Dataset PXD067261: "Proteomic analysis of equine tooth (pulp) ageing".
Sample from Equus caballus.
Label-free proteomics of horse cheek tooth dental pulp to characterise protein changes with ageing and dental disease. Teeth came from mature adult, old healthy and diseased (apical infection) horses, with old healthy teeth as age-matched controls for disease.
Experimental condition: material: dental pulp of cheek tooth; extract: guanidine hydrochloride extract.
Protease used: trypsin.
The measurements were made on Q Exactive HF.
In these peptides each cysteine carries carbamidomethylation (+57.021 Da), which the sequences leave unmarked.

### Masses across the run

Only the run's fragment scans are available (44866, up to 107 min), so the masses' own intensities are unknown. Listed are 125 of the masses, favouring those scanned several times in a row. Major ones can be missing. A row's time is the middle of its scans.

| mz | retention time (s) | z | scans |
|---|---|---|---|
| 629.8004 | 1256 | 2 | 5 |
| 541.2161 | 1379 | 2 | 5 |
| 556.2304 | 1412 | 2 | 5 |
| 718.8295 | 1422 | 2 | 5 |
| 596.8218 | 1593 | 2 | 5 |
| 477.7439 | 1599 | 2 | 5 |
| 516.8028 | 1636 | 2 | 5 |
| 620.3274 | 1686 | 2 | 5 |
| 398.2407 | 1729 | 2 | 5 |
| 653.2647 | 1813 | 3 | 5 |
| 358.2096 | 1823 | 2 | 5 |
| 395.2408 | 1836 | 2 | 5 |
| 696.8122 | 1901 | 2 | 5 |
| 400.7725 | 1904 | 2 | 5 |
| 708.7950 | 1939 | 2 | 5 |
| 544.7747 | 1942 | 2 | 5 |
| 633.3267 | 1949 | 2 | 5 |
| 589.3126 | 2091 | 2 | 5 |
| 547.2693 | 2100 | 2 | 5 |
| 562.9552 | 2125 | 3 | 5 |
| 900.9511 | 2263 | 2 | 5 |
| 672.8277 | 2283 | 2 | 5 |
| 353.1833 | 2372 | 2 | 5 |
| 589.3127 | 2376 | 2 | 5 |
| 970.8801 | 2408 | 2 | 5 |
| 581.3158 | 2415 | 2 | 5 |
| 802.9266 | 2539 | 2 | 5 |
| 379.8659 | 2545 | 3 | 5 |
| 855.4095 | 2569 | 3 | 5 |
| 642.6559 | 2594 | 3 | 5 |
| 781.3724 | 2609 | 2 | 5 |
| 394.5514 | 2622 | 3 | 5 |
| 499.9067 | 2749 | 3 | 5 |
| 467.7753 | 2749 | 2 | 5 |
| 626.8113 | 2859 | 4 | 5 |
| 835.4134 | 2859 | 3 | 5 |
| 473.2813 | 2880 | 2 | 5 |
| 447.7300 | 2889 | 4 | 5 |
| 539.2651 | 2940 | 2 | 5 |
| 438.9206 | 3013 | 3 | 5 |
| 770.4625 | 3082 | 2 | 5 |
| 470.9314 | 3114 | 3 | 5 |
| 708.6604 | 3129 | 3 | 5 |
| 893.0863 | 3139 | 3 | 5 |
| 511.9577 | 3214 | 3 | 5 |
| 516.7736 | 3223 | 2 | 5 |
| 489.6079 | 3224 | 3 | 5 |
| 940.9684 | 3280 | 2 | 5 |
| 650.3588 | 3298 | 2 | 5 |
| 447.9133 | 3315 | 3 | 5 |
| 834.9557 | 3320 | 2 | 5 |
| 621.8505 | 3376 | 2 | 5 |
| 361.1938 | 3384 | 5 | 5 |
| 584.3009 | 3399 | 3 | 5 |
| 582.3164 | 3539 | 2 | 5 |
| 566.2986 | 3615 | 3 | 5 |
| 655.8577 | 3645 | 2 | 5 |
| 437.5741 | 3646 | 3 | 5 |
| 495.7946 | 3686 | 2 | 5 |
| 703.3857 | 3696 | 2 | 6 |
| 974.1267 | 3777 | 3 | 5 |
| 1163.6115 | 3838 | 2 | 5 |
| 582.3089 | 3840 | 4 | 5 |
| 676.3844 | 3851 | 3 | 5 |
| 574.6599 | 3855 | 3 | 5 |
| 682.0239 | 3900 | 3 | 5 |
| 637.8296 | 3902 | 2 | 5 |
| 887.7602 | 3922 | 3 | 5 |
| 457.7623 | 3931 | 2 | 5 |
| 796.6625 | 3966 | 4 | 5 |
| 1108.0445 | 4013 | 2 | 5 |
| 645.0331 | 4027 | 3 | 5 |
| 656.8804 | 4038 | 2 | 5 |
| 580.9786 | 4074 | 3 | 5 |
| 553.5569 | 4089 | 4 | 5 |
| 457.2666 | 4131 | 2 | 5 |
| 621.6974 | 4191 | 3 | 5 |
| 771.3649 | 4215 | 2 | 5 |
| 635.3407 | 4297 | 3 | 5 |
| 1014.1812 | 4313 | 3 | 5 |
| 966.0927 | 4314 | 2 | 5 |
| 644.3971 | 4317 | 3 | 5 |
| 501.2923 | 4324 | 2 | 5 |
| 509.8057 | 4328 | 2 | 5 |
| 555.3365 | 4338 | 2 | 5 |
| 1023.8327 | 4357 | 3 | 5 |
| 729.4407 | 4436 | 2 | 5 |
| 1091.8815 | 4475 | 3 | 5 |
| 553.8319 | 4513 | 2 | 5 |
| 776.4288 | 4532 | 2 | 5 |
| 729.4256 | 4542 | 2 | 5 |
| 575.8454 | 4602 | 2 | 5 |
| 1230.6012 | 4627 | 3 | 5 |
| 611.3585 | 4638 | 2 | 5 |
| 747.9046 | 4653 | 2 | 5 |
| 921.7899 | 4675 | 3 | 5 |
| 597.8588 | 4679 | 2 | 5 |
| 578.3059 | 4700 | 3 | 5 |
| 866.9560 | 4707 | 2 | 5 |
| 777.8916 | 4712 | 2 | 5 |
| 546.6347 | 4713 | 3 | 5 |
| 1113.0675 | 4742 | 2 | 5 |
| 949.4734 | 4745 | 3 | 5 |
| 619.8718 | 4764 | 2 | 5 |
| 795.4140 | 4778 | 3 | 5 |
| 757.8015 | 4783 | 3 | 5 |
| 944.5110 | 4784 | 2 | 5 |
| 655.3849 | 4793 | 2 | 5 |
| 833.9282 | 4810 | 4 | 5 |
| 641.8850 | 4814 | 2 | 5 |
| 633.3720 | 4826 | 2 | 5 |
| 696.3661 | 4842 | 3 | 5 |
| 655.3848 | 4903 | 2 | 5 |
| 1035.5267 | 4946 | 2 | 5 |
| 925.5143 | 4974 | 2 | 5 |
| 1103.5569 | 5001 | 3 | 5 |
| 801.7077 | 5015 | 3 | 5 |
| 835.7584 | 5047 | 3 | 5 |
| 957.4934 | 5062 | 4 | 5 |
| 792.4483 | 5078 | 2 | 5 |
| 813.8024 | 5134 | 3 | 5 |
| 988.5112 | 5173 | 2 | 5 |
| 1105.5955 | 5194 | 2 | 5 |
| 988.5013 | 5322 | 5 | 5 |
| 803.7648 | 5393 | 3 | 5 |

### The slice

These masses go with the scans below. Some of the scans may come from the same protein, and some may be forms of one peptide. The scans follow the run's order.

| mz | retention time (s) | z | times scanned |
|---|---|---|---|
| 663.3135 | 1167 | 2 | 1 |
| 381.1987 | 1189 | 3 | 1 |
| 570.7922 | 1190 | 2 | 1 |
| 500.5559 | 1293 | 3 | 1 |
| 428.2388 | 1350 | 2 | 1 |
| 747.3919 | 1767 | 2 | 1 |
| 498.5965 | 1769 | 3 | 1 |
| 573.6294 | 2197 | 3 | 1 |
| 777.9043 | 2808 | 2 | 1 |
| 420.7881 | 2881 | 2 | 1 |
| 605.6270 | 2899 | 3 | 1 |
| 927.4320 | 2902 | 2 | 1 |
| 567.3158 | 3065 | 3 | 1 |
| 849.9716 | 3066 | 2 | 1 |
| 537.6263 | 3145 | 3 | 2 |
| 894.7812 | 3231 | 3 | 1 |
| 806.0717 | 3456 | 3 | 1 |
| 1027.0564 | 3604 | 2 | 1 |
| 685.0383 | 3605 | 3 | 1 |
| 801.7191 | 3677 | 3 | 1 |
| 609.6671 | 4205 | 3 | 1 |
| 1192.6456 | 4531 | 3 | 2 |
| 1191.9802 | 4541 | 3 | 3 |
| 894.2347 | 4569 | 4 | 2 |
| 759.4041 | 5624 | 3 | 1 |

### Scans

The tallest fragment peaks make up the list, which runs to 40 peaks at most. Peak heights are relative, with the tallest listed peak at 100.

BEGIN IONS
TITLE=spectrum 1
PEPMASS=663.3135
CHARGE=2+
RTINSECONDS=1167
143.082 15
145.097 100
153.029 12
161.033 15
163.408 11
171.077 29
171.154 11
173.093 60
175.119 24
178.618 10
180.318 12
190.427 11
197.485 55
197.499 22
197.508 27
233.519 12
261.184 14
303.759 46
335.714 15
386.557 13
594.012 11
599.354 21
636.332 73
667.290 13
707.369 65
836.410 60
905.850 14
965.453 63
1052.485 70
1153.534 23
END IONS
Best candidate: TATSEEASSTSVR
Probability correct: 99%
Runners-up: none in contention
Source protein: MICOS complex subunit MIC60 (IMMT, F6R6Y0)
Annotation:
y1	175.119
y6	636.332
y7	707.369
y8	836.410
y9	965.453
y10	1052.485
y11	1153.534
b2	173.093
a2	145.097

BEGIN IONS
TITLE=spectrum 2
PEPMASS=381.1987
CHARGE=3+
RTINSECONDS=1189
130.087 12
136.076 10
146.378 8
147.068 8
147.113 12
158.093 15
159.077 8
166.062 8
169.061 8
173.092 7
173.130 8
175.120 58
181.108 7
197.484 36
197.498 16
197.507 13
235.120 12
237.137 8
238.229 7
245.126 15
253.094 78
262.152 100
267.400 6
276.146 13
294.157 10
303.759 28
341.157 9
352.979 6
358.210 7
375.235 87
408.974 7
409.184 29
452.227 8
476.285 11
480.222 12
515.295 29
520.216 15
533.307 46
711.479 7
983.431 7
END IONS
Best candidate: GVHDAQGTLSR isolated at M+1
Probability correct: 99%
Runners-up: none in contention
Source protein: Myelin basic protein (MBP, P83487)
Annotation:
y1	175.120
y2	262.152
y3	375.235
y4	476.285
y5	533.307
b3	294.157
b4	409.184
b5	480.222
y1-NH3	158.093
y2-NH3	245.126
y3-NH3	358.210
y5-H2O	515.295
b3-H2O	276.146
a5	452.227
internal-GT	159.077
internal-VH	237.137
internal-HD	253.094

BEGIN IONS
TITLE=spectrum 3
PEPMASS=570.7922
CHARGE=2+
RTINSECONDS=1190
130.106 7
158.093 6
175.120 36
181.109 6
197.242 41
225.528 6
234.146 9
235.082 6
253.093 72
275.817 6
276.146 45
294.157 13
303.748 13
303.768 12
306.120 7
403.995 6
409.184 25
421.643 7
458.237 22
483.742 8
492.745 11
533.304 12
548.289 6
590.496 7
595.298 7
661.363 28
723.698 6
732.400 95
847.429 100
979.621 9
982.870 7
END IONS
Best candidate: GVHDAQGTLSR
Probability correct: 99%
Runners-up: none in contention
Source protein: Myelin basic protein (MBP, P83487)
Annotation:
y1	175.120
y5	533.304
y6	661.363
y7	732.400
y8	847.429
y9 2+	492.745
b3	294.157
b4	409.184
b10 2+	483.742
y1-NH3	158.093
b3-H2O	276.146
internal-HD	253.093

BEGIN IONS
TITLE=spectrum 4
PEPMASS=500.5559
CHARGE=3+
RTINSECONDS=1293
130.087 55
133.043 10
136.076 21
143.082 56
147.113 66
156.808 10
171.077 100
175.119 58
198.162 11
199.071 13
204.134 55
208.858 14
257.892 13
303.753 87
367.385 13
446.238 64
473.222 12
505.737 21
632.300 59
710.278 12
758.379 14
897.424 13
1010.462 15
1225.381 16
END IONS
Best candidate: GDP(+15.99)GFP(+15.99)GAHGEP(+15.99)GTR
Probability correct: 35%
Runners-up: none of these, 65%
Source protein: Collagen type IV alpha 2 chain (COL4A2, F6Q0M8), if the peptide is right
Annotation:
y1	175.119
y4	446.238
y6	632.300
y9	897.424
y10	1010.462
y10 2+	505.737

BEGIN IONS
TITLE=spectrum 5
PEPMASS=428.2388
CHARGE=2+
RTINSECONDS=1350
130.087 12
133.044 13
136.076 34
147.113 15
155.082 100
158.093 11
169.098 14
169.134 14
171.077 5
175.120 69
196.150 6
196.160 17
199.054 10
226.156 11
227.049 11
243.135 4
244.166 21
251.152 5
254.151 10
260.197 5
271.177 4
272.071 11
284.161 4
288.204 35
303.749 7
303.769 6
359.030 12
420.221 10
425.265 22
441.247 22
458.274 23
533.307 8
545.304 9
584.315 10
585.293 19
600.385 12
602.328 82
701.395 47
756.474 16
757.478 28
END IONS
Best candidate: GPVGSP(+15.99)GLR
Probability correct: 75%
Runners-up: none of these, 25%
Source protein: Collagen type IV alpha 2 chain (COL4A2, F6Q0M8), if the peptide is right
Annotation:
y1	175.120
y2	288.204
y4	458.274
y5	545.304
y6	602.328
y7	701.395
b2	155.082
b3	254.151
y1-NH3	158.093
y2-NH3	271.177
y4-NH3	441.247
y6-H2O	584.315
a3	226.156
internal-P(+15.99)G	171.077
internal-P(+15.99)GL	284.161

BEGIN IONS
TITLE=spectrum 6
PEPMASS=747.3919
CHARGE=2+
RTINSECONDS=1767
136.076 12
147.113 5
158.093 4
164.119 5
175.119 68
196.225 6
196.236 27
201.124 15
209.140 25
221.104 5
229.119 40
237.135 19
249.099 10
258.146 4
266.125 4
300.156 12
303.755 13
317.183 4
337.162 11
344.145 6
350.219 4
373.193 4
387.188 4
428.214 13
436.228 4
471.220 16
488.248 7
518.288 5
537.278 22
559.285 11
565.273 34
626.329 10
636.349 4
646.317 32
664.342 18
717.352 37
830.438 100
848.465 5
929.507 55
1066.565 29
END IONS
Best candidate: VEAQHVLASAPTDR
Probability correct: 99%
Runners-up: none in contention
Source protein: Pyrroline-5-carboxylate reductase (PYCR3, F6UGK7)
Annotation:
y1	175.119
y4	488.248
y5	559.285
y6	646.317
y7	717.352
y8	830.438
y9	929.507
y10	1066.565
b2	229.119
b3	300.156
b4	428.214
b5	565.273
b6	664.342
b8	848.465
y1-NH3	158.093
y4-NH3	471.220
a2	201.124
a5	537.278
a6	636.349
internal-HV-CO	209.140
internal-HV	237.135
internal-QH	266.125
internal-AQH	337.162
internal-HVL	350.219
internal-AQHV	436.228

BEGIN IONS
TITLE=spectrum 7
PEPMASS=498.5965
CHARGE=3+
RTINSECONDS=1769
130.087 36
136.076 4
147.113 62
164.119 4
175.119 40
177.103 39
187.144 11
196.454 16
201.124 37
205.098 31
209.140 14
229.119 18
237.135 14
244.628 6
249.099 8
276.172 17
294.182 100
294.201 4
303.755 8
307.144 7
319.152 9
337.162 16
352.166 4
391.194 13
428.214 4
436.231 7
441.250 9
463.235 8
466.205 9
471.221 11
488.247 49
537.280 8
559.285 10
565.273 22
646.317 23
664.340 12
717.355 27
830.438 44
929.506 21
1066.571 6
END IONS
Same neutral mass as scan 6, at another charge and at about the same time. The peaks in common include scan 6's y1, y4, y5, y6, y7, y8, y9 and y10.
Best candidate: VEAQHVLASAPTDR
Probability correct: 99%
Runners-up: none in contention
Source protein: Pyrroline-5-carboxylate reductase (PYCR3, F6UGK7)
Annotation:
y1	175.119
y3	391.194
y4	488.247
y4 2+	244.628
y5	559.285
y6	646.317
y7	717.355
y8	830.438
y9	929.506
y10	1066.571
b2	229.119
b4	428.214
b5	565.273
b6	664.340
y4-NH3	471.221
a2	201.124
a5	537.280
internal-HV-CO	209.140
internal-HV	237.135
internal-AQH	337.162
internal-AQHV	436.231
internal-EAQH	466.205

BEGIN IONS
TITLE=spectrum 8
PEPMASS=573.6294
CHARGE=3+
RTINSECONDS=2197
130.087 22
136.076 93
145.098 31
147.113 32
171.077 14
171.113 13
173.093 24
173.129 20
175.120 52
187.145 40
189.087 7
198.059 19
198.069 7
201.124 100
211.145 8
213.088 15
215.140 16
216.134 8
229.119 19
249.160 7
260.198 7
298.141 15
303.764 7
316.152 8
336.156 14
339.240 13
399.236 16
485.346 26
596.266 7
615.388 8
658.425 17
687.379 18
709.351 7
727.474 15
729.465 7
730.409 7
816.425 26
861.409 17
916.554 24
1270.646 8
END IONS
Best candidate: TAYLPDNKEGNEVLR
Probability correct: 90%
Runners-up: none in contention
Source protein: E3 ubiquitin-protein ligase (DTX3L, F6Z1C6)
Annotation:
y1	175.120
y6	687.379
y7	816.425
y11	1270.646
b2	173.093
b3	336.156
a2	145.098
immonium Y	136.076

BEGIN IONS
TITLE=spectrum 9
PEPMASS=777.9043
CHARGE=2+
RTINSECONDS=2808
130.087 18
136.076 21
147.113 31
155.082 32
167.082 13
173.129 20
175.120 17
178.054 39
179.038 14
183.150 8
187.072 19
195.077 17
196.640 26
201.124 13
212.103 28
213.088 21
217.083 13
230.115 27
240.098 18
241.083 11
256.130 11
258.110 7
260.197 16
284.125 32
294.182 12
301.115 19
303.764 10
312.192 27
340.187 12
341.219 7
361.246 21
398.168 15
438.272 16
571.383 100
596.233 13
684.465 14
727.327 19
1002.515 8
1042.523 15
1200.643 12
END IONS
Best candidate: QEPGENSEIPLTLK
Probability correct: 99%
Runners-up: none in contention
Source protein: Glutathione peroxidase (GPX3, A0A9L0SW24)
Annotation:
y1	147.113
y2	260.197
y3	361.246
y5	571.383
y6	684.465
y11	1200.643
b2	258.110
y1-NH3	130.087
b2-H2O	240.098
b2-NH3	241.083
a2	230.115
internal-EPG	284.125
internal-PLT-H2O	294.182
internal-GEN	301.115
internal-PLT	312.192
internal-EIP	340.187
internal-PGEN	398.168

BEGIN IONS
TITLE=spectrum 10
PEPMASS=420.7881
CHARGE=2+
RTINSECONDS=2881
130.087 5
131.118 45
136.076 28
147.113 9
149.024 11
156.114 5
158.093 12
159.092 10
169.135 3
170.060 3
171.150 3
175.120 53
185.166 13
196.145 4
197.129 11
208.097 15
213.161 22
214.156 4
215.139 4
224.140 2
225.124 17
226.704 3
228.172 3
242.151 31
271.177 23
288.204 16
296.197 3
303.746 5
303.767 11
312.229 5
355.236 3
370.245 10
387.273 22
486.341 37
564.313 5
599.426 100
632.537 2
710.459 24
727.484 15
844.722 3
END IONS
Best candidate: LQLVVLR
Probability correct: 99%
Runners-up: none in contention
Source protein: Tight junction protein 2 (TJP2, A0A3Q2HXA2)
Annotation:
y1	175.120
y2	288.204
y3	387.273
y4	486.341
y5	599.426
y6	727.484
b2	242.151
b3	355.236
y1-NH3	158.093
y2-NH3	271.177
y3-NH3	370.245
y6-NH3	710.459
b2-H2O	224.140
b2-NH3	225.124
a2	214.156
internal-LV-CO	185.166
internal-LV	213.161
internal-LVV	312.229

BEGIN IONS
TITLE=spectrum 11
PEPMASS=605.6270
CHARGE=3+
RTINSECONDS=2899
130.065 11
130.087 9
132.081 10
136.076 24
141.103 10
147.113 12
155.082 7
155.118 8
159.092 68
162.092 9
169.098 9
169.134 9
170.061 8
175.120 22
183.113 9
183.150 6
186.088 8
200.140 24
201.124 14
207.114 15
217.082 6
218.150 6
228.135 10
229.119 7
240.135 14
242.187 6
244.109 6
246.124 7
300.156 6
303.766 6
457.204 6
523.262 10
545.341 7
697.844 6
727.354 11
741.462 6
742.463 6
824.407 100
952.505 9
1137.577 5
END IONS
Best candidate: FSWGAEGQKPGFGYGAR
Probability correct: 90%
Runners-up: none in contention
Source protein: Myelin basic protein (MBP, P83487)
Annotation:
y1	175.120
y5	523.262
y7	727.354
y8	824.407
y9	952.505
y11	1137.577
y14 2+	697.844
a2	207.114
internal-PG	155.082
internal-GQ	186.088
internal-WG	244.109
immonium Y	136.076
immonium W	159.092

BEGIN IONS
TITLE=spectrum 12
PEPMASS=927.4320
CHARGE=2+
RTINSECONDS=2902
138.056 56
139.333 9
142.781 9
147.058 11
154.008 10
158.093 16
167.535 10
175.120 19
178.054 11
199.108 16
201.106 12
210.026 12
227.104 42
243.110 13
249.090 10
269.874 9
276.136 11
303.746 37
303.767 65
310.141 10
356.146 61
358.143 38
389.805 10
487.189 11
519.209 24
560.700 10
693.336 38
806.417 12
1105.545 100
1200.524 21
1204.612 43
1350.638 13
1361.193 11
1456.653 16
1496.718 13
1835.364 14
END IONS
Best candidate: MPEEYVGQNIGLSTCR
Probability correct: 90%
Runners-up: none in contention
Source protein: NmrA-like family domain-containing protein 1 (NMRAL1, A0A9L0TSD8)
Annotation:
y1	175.120
y6	693.336
y7	806.417
y10	1105.545
y11	1204.612
y13	1496.718
b3	358.143
b4	487.189
y1-NH3	158.093
y12-NH3	1350.638
a2	201.106
internal-PE-CO	199.108
internal-PE	227.104
internal-QN	243.110
internal-PEE	356.146
internal-PEEY	519.209

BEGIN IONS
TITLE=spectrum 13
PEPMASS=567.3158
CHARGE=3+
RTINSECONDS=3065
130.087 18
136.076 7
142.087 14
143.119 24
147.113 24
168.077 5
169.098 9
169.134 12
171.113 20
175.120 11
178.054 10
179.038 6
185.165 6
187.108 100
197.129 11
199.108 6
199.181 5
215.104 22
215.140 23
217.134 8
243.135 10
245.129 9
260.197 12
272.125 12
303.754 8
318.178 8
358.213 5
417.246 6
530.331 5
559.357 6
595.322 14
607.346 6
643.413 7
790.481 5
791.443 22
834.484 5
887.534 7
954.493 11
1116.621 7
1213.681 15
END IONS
Best candidate: DVGITPTIIRDEELK isolated at M+1
Probability correct: 90%
Runners-up: none in contention
Source protein: Aminopeptidase like 1 (NPEPL1, A0A3Q2I8G2)
Annotation:
y1	147.113
y2	260.197
y9	1116.621
y10	1213.681
y10 2+	607.346
b2	215.104
b3	272.125
y1-NH3	130.087
a2	187.108
internal-GI-CO	143.119
internal-GI	171.113
internal-IT-H2O	197.129
internal-TP	199.108
internal-IT	215.140
internal-EL	243.135

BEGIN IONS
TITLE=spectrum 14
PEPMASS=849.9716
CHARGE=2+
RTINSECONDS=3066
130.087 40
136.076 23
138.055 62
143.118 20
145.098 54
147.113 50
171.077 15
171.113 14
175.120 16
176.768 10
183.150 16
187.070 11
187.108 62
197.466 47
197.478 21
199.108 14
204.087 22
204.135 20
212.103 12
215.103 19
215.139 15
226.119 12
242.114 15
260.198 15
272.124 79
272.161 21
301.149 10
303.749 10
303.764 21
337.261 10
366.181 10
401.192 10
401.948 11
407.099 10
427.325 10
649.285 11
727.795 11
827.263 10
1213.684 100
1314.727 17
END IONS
Best candidate: DVGITPTIIRDEELK
Probability correct: 90%
Runners-up: none in contention
Source protein: Aminopeptidase like 1 (NPEPL1, A0A3Q2I8G2)
Annotation:
y1	147.113
y2	260.198
y10	1213.684
y11	1314.727
b2	215.103
b3	272.124
y1-NH3	130.087
a2	187.108
internal-GIT	272.161

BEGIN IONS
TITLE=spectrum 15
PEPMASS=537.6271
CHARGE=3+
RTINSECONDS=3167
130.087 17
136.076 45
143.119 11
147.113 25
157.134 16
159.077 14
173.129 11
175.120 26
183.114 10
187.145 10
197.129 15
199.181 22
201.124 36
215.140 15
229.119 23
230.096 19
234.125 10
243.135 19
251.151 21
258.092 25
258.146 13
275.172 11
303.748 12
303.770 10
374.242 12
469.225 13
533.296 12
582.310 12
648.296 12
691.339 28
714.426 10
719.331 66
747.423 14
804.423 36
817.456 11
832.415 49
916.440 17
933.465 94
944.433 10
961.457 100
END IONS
Best candidate: LHSMIVDLDNVVQK
Probability correct: 90%
Runners-up: none in contention
Source protein: MICOS complex subunit MIC60 (IMMT, F6R6Y0)
Annotation:
y1	147.113
y2	275.172
y3	374.242
b2	251.151
b4	469.225
b5	582.310
y1-NH3	130.087
y2-NH3	258.146

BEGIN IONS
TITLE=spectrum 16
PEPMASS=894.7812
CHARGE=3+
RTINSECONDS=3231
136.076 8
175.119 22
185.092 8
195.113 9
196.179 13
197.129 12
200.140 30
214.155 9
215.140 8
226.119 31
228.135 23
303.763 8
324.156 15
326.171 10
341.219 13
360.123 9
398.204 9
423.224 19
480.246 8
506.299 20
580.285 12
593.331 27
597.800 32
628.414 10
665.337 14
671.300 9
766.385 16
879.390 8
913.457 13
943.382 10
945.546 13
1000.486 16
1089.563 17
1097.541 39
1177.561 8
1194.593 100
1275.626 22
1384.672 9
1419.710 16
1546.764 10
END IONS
Best candidate: LGPPEVPSSTGPGSPQPPSFTYAQQR
Probability correct: 90%
Runners-up: none in contention
Source protein: Zyxin (ZYX, F7DZB2)
Annotation:
y1	175.119
y5	665.337
y6	766.385
y7	913.457
y8	1000.486
y9	1097.541
y10	1194.593
y10 2+	597.800
y12	1419.710
b6	593.331
y10-NH3	1177.561
internal-PS	185.092
internal-PP	195.113
internal-VP	197.129
internal-PQ	226.119
internal-PPE	324.156
internal-PEV	326.171
internal-PPEV	423.224
immonium Y	136.076

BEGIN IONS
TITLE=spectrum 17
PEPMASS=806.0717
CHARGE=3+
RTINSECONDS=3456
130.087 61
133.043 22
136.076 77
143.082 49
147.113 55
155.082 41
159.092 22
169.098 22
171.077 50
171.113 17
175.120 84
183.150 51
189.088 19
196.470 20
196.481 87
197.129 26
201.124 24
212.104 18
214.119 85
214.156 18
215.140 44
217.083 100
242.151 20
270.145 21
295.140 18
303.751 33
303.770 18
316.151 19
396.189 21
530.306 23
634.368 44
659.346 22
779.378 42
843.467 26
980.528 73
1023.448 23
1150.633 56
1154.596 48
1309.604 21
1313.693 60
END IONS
Best candidate: TDVCTPGGTTIYGLHALEQGGLR
Probability correct: 90%
Runners-up: none in contention
Source protein: Pyrroline-5-carboxylate reductase (PYCR3, F6UGK7)
Annotation:
y1	175.120
y5	530.306
y6	659.346
y8	843.467
y9	980.528
y11	1150.633
y12	1313.693
b2	217.083
b3	316.151
a2	189.088
internal-PGG	212.104
immonium C(cam)	133.043
immonium Y	136.076

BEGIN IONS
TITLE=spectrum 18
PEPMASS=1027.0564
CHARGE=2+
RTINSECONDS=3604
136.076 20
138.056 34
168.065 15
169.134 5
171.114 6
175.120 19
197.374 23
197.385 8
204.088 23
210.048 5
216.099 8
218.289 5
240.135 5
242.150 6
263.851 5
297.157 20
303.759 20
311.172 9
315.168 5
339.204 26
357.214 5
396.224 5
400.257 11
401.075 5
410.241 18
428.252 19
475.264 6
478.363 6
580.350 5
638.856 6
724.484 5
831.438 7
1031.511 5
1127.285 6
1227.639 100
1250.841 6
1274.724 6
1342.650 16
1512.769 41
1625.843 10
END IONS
Best candidate: LGASVIGIDPVAENIETAQR
Probability correct: 99%
Runners-up: none in contention
Source protein: Ubiquinone biosynthesis O-methyltransferase, mitochondrial (COQ3, A0A9L0R060)
Annotation:
y1	175.120
y4	475.264
y7	831.438
y9	1031.511
y11	1227.639
y12	1342.650
y14	1512.769
y15	1625.843
b2	171.114
b3	242.150
b5	428.252
b4-H2O	311.172
b5-H2O	410.241
b7-H2O	580.350
a5	400.257
internal-GAS	216.099
internal-GASV	315.168
internal-SVIG	357.214

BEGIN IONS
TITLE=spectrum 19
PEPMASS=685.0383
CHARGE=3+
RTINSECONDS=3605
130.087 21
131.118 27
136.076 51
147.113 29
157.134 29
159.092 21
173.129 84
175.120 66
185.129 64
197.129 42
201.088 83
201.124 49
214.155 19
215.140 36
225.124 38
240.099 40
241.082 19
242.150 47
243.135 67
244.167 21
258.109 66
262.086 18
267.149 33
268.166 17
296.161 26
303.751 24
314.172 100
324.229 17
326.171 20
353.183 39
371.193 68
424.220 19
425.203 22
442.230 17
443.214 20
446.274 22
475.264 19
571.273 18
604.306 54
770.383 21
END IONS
The same neutral mass as scan 18, in a different charge state and at about the same time. Shared peaks include scan 18's b3, y1 and y4.
Best candidate: LGASVIGIDPVAENIETAQR
Probability correct: 60%
Runners-up: none of these, 40%
Source protein: Ubiquinone biosynthesis O-methyltransferase, mitochondrial (COQ3, A0A9L0R060), if the peptide is right
Annotation:
y1	175.120
y4	475.264
y5	604.306
b3	242.150
a3	214.155

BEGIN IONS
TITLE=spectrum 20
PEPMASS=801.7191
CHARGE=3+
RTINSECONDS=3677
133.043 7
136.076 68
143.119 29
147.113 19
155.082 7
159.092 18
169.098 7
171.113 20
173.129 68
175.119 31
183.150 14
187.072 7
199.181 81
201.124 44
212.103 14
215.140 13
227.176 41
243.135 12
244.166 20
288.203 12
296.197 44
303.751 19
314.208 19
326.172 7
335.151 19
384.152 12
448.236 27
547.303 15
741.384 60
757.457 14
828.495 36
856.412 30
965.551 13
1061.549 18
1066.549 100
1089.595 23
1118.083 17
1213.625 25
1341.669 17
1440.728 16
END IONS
Best candidate: LLSIEADDNGCFPLDGHVLCR isolated at M+2
Probability correct: 95%
Runners-up: none in contention
Source protein: Zyxin (ZYX, F7DZB2)
Annotation:
y1	175.119
y2	335.151
y3	448.236
y4	547.303
y6	741.384
y7	856.412
y9	1066.549
y10	1213.625
b2	227.176
b3	314.208
b3-H2O	296.197
a2	199.181
internal-LS-CO	173.129
internal-AD	187.072
internal-LS	201.124
internal-IE-CO	215.140
internal-IE	243.135
internal-PLD	326.172
immonium C(cam)	133.043

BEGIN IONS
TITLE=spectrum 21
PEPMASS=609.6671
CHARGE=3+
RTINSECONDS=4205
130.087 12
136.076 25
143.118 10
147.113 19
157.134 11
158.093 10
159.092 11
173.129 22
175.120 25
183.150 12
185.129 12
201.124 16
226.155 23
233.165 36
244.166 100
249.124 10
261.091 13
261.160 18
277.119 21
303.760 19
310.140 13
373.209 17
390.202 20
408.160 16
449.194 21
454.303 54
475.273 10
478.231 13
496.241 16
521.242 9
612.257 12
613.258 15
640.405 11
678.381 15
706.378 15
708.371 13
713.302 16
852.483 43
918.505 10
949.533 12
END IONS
Best candidate: LFEMVLGSPPDSVPLPK isolated at M+1
Probability correct: 99%
Runners-up: none in contention
Source protein: MICOS complex subunit MIC60 (IMMT, F6R6Y0)
Annotation:
y1	147.113
y2	244.166
y4	454.303
y6	640.405
y8	852.483
y9	949.533
y9 2+	475.273
b2	261.160
b3	390.202
b4	521.242
y1-NH3	130.087
y2-H2O	226.155
a2	233.165
internal-FE-CO	249.124
internal-EM	261.091
internal-FE	277.119
internal-PPD	310.140
internal-FEM	408.160
internal-PPDSV	496.241

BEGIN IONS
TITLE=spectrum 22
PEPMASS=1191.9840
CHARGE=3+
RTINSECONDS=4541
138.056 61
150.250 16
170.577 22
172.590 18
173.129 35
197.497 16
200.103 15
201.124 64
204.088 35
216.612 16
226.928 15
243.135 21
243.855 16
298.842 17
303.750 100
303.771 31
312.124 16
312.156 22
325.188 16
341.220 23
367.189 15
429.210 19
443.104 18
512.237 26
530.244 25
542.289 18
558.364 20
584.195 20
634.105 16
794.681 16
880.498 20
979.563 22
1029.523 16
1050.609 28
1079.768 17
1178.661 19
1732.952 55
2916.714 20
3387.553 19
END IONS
Best candidate: SLEEALSQTAGITQQAIVAQNAAVQAVNAHANILK isolated at M+1
Probability correct: 55%
Runners-up: none of these, 45%
Source protein: MICOS complex subunit MIC60 (IMMT, F6R6Y0), if the peptide is right
Annotation:
y5	558.364
y8	880.498
y9	979.563
y10	1050.609
y11	1178.661
y17	1732.952
b2	201.124
b5	530.244
b3-H2O	312.156
b5-H2O	512.237
a2	173.129
internal-NIL	341.220
internal-TQQA	429.210

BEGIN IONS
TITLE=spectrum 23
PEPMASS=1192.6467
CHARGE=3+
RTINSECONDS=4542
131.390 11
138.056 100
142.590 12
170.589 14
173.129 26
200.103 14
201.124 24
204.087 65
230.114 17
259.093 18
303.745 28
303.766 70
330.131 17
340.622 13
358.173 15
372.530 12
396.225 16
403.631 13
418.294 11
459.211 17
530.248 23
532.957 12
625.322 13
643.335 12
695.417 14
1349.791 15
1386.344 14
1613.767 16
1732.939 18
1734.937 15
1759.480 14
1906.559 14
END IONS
Best candidate: SLEEALSQTAGITQQAIVAQNAAVQAVNAHANILK isolated at M+3
Probability correct: 55%
Runners-up: none of these, 45%
Source protein: MICOS complex subunit MIC60 (IMMT, F6R6Y0), if the peptide is right
Annotation:
y6	695.417
y17	1732.939
b2	201.124
b4	459.211
b5	530.248
b6	643.335
y34-NH3 2+	1734.937
b6-H2O	625.322
a2	173.129
internal-TAG	230.114
internal-EEA	330.131
internal-TQQ	358.173

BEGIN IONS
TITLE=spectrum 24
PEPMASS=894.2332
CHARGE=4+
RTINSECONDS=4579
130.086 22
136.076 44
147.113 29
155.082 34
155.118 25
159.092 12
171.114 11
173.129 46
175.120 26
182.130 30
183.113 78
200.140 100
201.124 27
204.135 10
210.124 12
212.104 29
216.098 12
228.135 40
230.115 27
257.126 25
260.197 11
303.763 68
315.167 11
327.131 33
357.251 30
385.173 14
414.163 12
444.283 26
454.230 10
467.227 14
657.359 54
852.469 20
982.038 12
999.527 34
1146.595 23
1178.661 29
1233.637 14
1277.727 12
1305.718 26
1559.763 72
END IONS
Best candidate: SLEEALSQTAGITQQAIVAQNAAVQAVNAHANILK isolated at M+1
Probability correct: 35%
Runners-up: SLEEALSQTAGITQQAIVAQN(+0.98)AAVQAVNAHANILK, 10%; none of these, 55%
Source protein: MICOS complex subunit MIC60 (IMMT, F6R6Y0), if the peptide is right
Annotation, assuming the first:
y1	147.113
y2	260.197
y11	1178.661
y12	1277.727
b2	201.124
y1-NH3	130.086
b2-H2O	183.113
a2	173.129
internal-TAG-H2O	212.104
internal-TAG	230.115
internal-NAA	257.126

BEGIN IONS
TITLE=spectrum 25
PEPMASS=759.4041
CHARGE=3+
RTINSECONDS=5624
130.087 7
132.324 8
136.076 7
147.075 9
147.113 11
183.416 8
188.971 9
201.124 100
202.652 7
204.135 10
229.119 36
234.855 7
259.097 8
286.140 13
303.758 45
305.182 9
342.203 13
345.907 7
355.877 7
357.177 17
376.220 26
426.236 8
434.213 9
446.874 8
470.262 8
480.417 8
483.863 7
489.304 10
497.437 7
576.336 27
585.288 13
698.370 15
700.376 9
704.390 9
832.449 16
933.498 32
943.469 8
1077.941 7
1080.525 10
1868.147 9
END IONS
Best candidate: DLGADIILDMATLTGAQSIATGK isolated at M+1
Probability correct: 98%
Runners-up: none in contention
Source protein: Aminopeptidase like 1 (NPEPL1, A0A3Q2I8G2)
Annotation:
y1	147.113
y2	204.135
y3	305.182
y4	376.220
y5	489.304
y6	576.336
y7	704.390
y9	832.449
y10	933.498
b2	229.119
b3	286.140
b4	357.177
b6	585.288
b7	698.370
y1-NH3	130.087
a2	201.124
internal-DII	342.203

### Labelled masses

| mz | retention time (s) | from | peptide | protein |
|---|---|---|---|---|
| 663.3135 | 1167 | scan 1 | TATSEEASSTSVR | IMMT |
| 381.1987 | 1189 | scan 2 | GVHDAQGTLSR isolated at M+1 | MBP |
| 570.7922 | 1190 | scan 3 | GVHDAQGTLSR | MBP |
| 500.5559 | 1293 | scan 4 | GDP(+15.99)GFP(+15.99)GAHGEP(+15.99)GTR (only a guess) | COL4A2, if the peptide is right |
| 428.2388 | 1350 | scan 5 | GPVGSP(+15.99)GLR (uncertain) | COL4A2, if the peptide is right |
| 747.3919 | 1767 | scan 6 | VEAQHVLASAPTDR | PYCR3 |
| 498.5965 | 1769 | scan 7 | VEAQHVLASAPTDR | PYCR3 |
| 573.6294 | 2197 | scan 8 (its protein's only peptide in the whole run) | TAYLPDNKEGNEVLR | DTX3L (rests on one peptide) |
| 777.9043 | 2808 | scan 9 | QEPGENSEIPLTLK | GPX3 |
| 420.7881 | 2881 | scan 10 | LQLVVLR | TJP2 |
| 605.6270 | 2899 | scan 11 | FSWGAEGQKPGFGYGAR | MBP |
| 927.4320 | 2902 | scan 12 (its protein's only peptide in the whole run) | MPEEYVGQNIGLSTCR | NMRAL1 (rests on one peptide) |
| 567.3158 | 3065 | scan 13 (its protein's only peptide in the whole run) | DVGITPTIIRDEELK isolated at M+1 | NPEPL1 (rests on one peptide) |
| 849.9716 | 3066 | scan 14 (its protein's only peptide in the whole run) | DVGITPTIIRDEELK | NPEPL1 (rests on one peptide) |
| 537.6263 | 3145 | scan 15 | LHSMIVDLDNVVQK | IMMT |
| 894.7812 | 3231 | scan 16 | LGPPEVPSSTGPGSPQPPSFTYAQQR | ZYX |
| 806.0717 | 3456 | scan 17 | TDVCTPGGTTIYGLHALEQGGLR | PYCR3 |
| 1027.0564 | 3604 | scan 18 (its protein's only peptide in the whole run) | LGASVIGIDPVAENIETAQR | COQ3 (rests on one peptide) |
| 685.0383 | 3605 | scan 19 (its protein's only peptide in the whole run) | LGASVIGIDPVAENIETAQR (uncertain) | COQ3, if the peptide is right (rests on one peptide) |
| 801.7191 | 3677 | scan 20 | LLSIEADDNGCFPLDGHVLCR isolated at M+2 | ZYX |
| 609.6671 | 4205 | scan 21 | LFEMVLGSPPDSVPLPK isolated at M+1 | IMMT |
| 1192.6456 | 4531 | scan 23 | SLEEALSQTAGITQQAIVAQNAAVQAVNAHANILK isolated at M+3 (uncertain) | IMMT, if the peptide is right |
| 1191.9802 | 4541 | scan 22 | SLEEALSQTAGITQQAIVAQNAAVQAVNAHANILK isolated at M+1 (uncertain) | IMMT, if the peptide is right |
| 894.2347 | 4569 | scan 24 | SLEEALSQTAGITQQAIVAQNAAVQAVNAHANILK isolated at M+1 (only a guess) | IMMT, if the peptide is right |
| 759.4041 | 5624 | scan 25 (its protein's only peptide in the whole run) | DLGADIILDMATLTGAQSIATGK isolated at M+1 | NPEPL1 (rests on one peptide) |

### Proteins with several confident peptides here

- Scans 1, 15 and 21: 3 peptides of MICOS complex subunit MIC60 (IMMT, F6R6Y0). These scans cover residues 85-101, 181-193 and 329-342 of its 756 residues. Scans 22, 23 and 24 may belong here too.
- Scans 2, 3 and 11: 2 peptides of Myelin basic protein (MBP, P83487). These scans cover residues 115-131 and 144-154 of its 172 residues.
- Scans 6, 7 and 17: 2 peptides of Pyrroline-5-carboxylate reductase (PYCR3, F6UGK7). These scans cover residues 34-47 and 233-255 of its 275 residues.
- Scans 13, 14 and 25: 2 peptides of Aminopeptidase like 1 (NPEPL1, A0A3Q2I8G2). These scans cover residues 207-221 and 393-415 of its 557 residues.
- Scans 16 and 20: 2 peptides of Zyxin (ZYX, F7DZB2). These scans cover residues 392-417 and 640-660 of its 669 residues.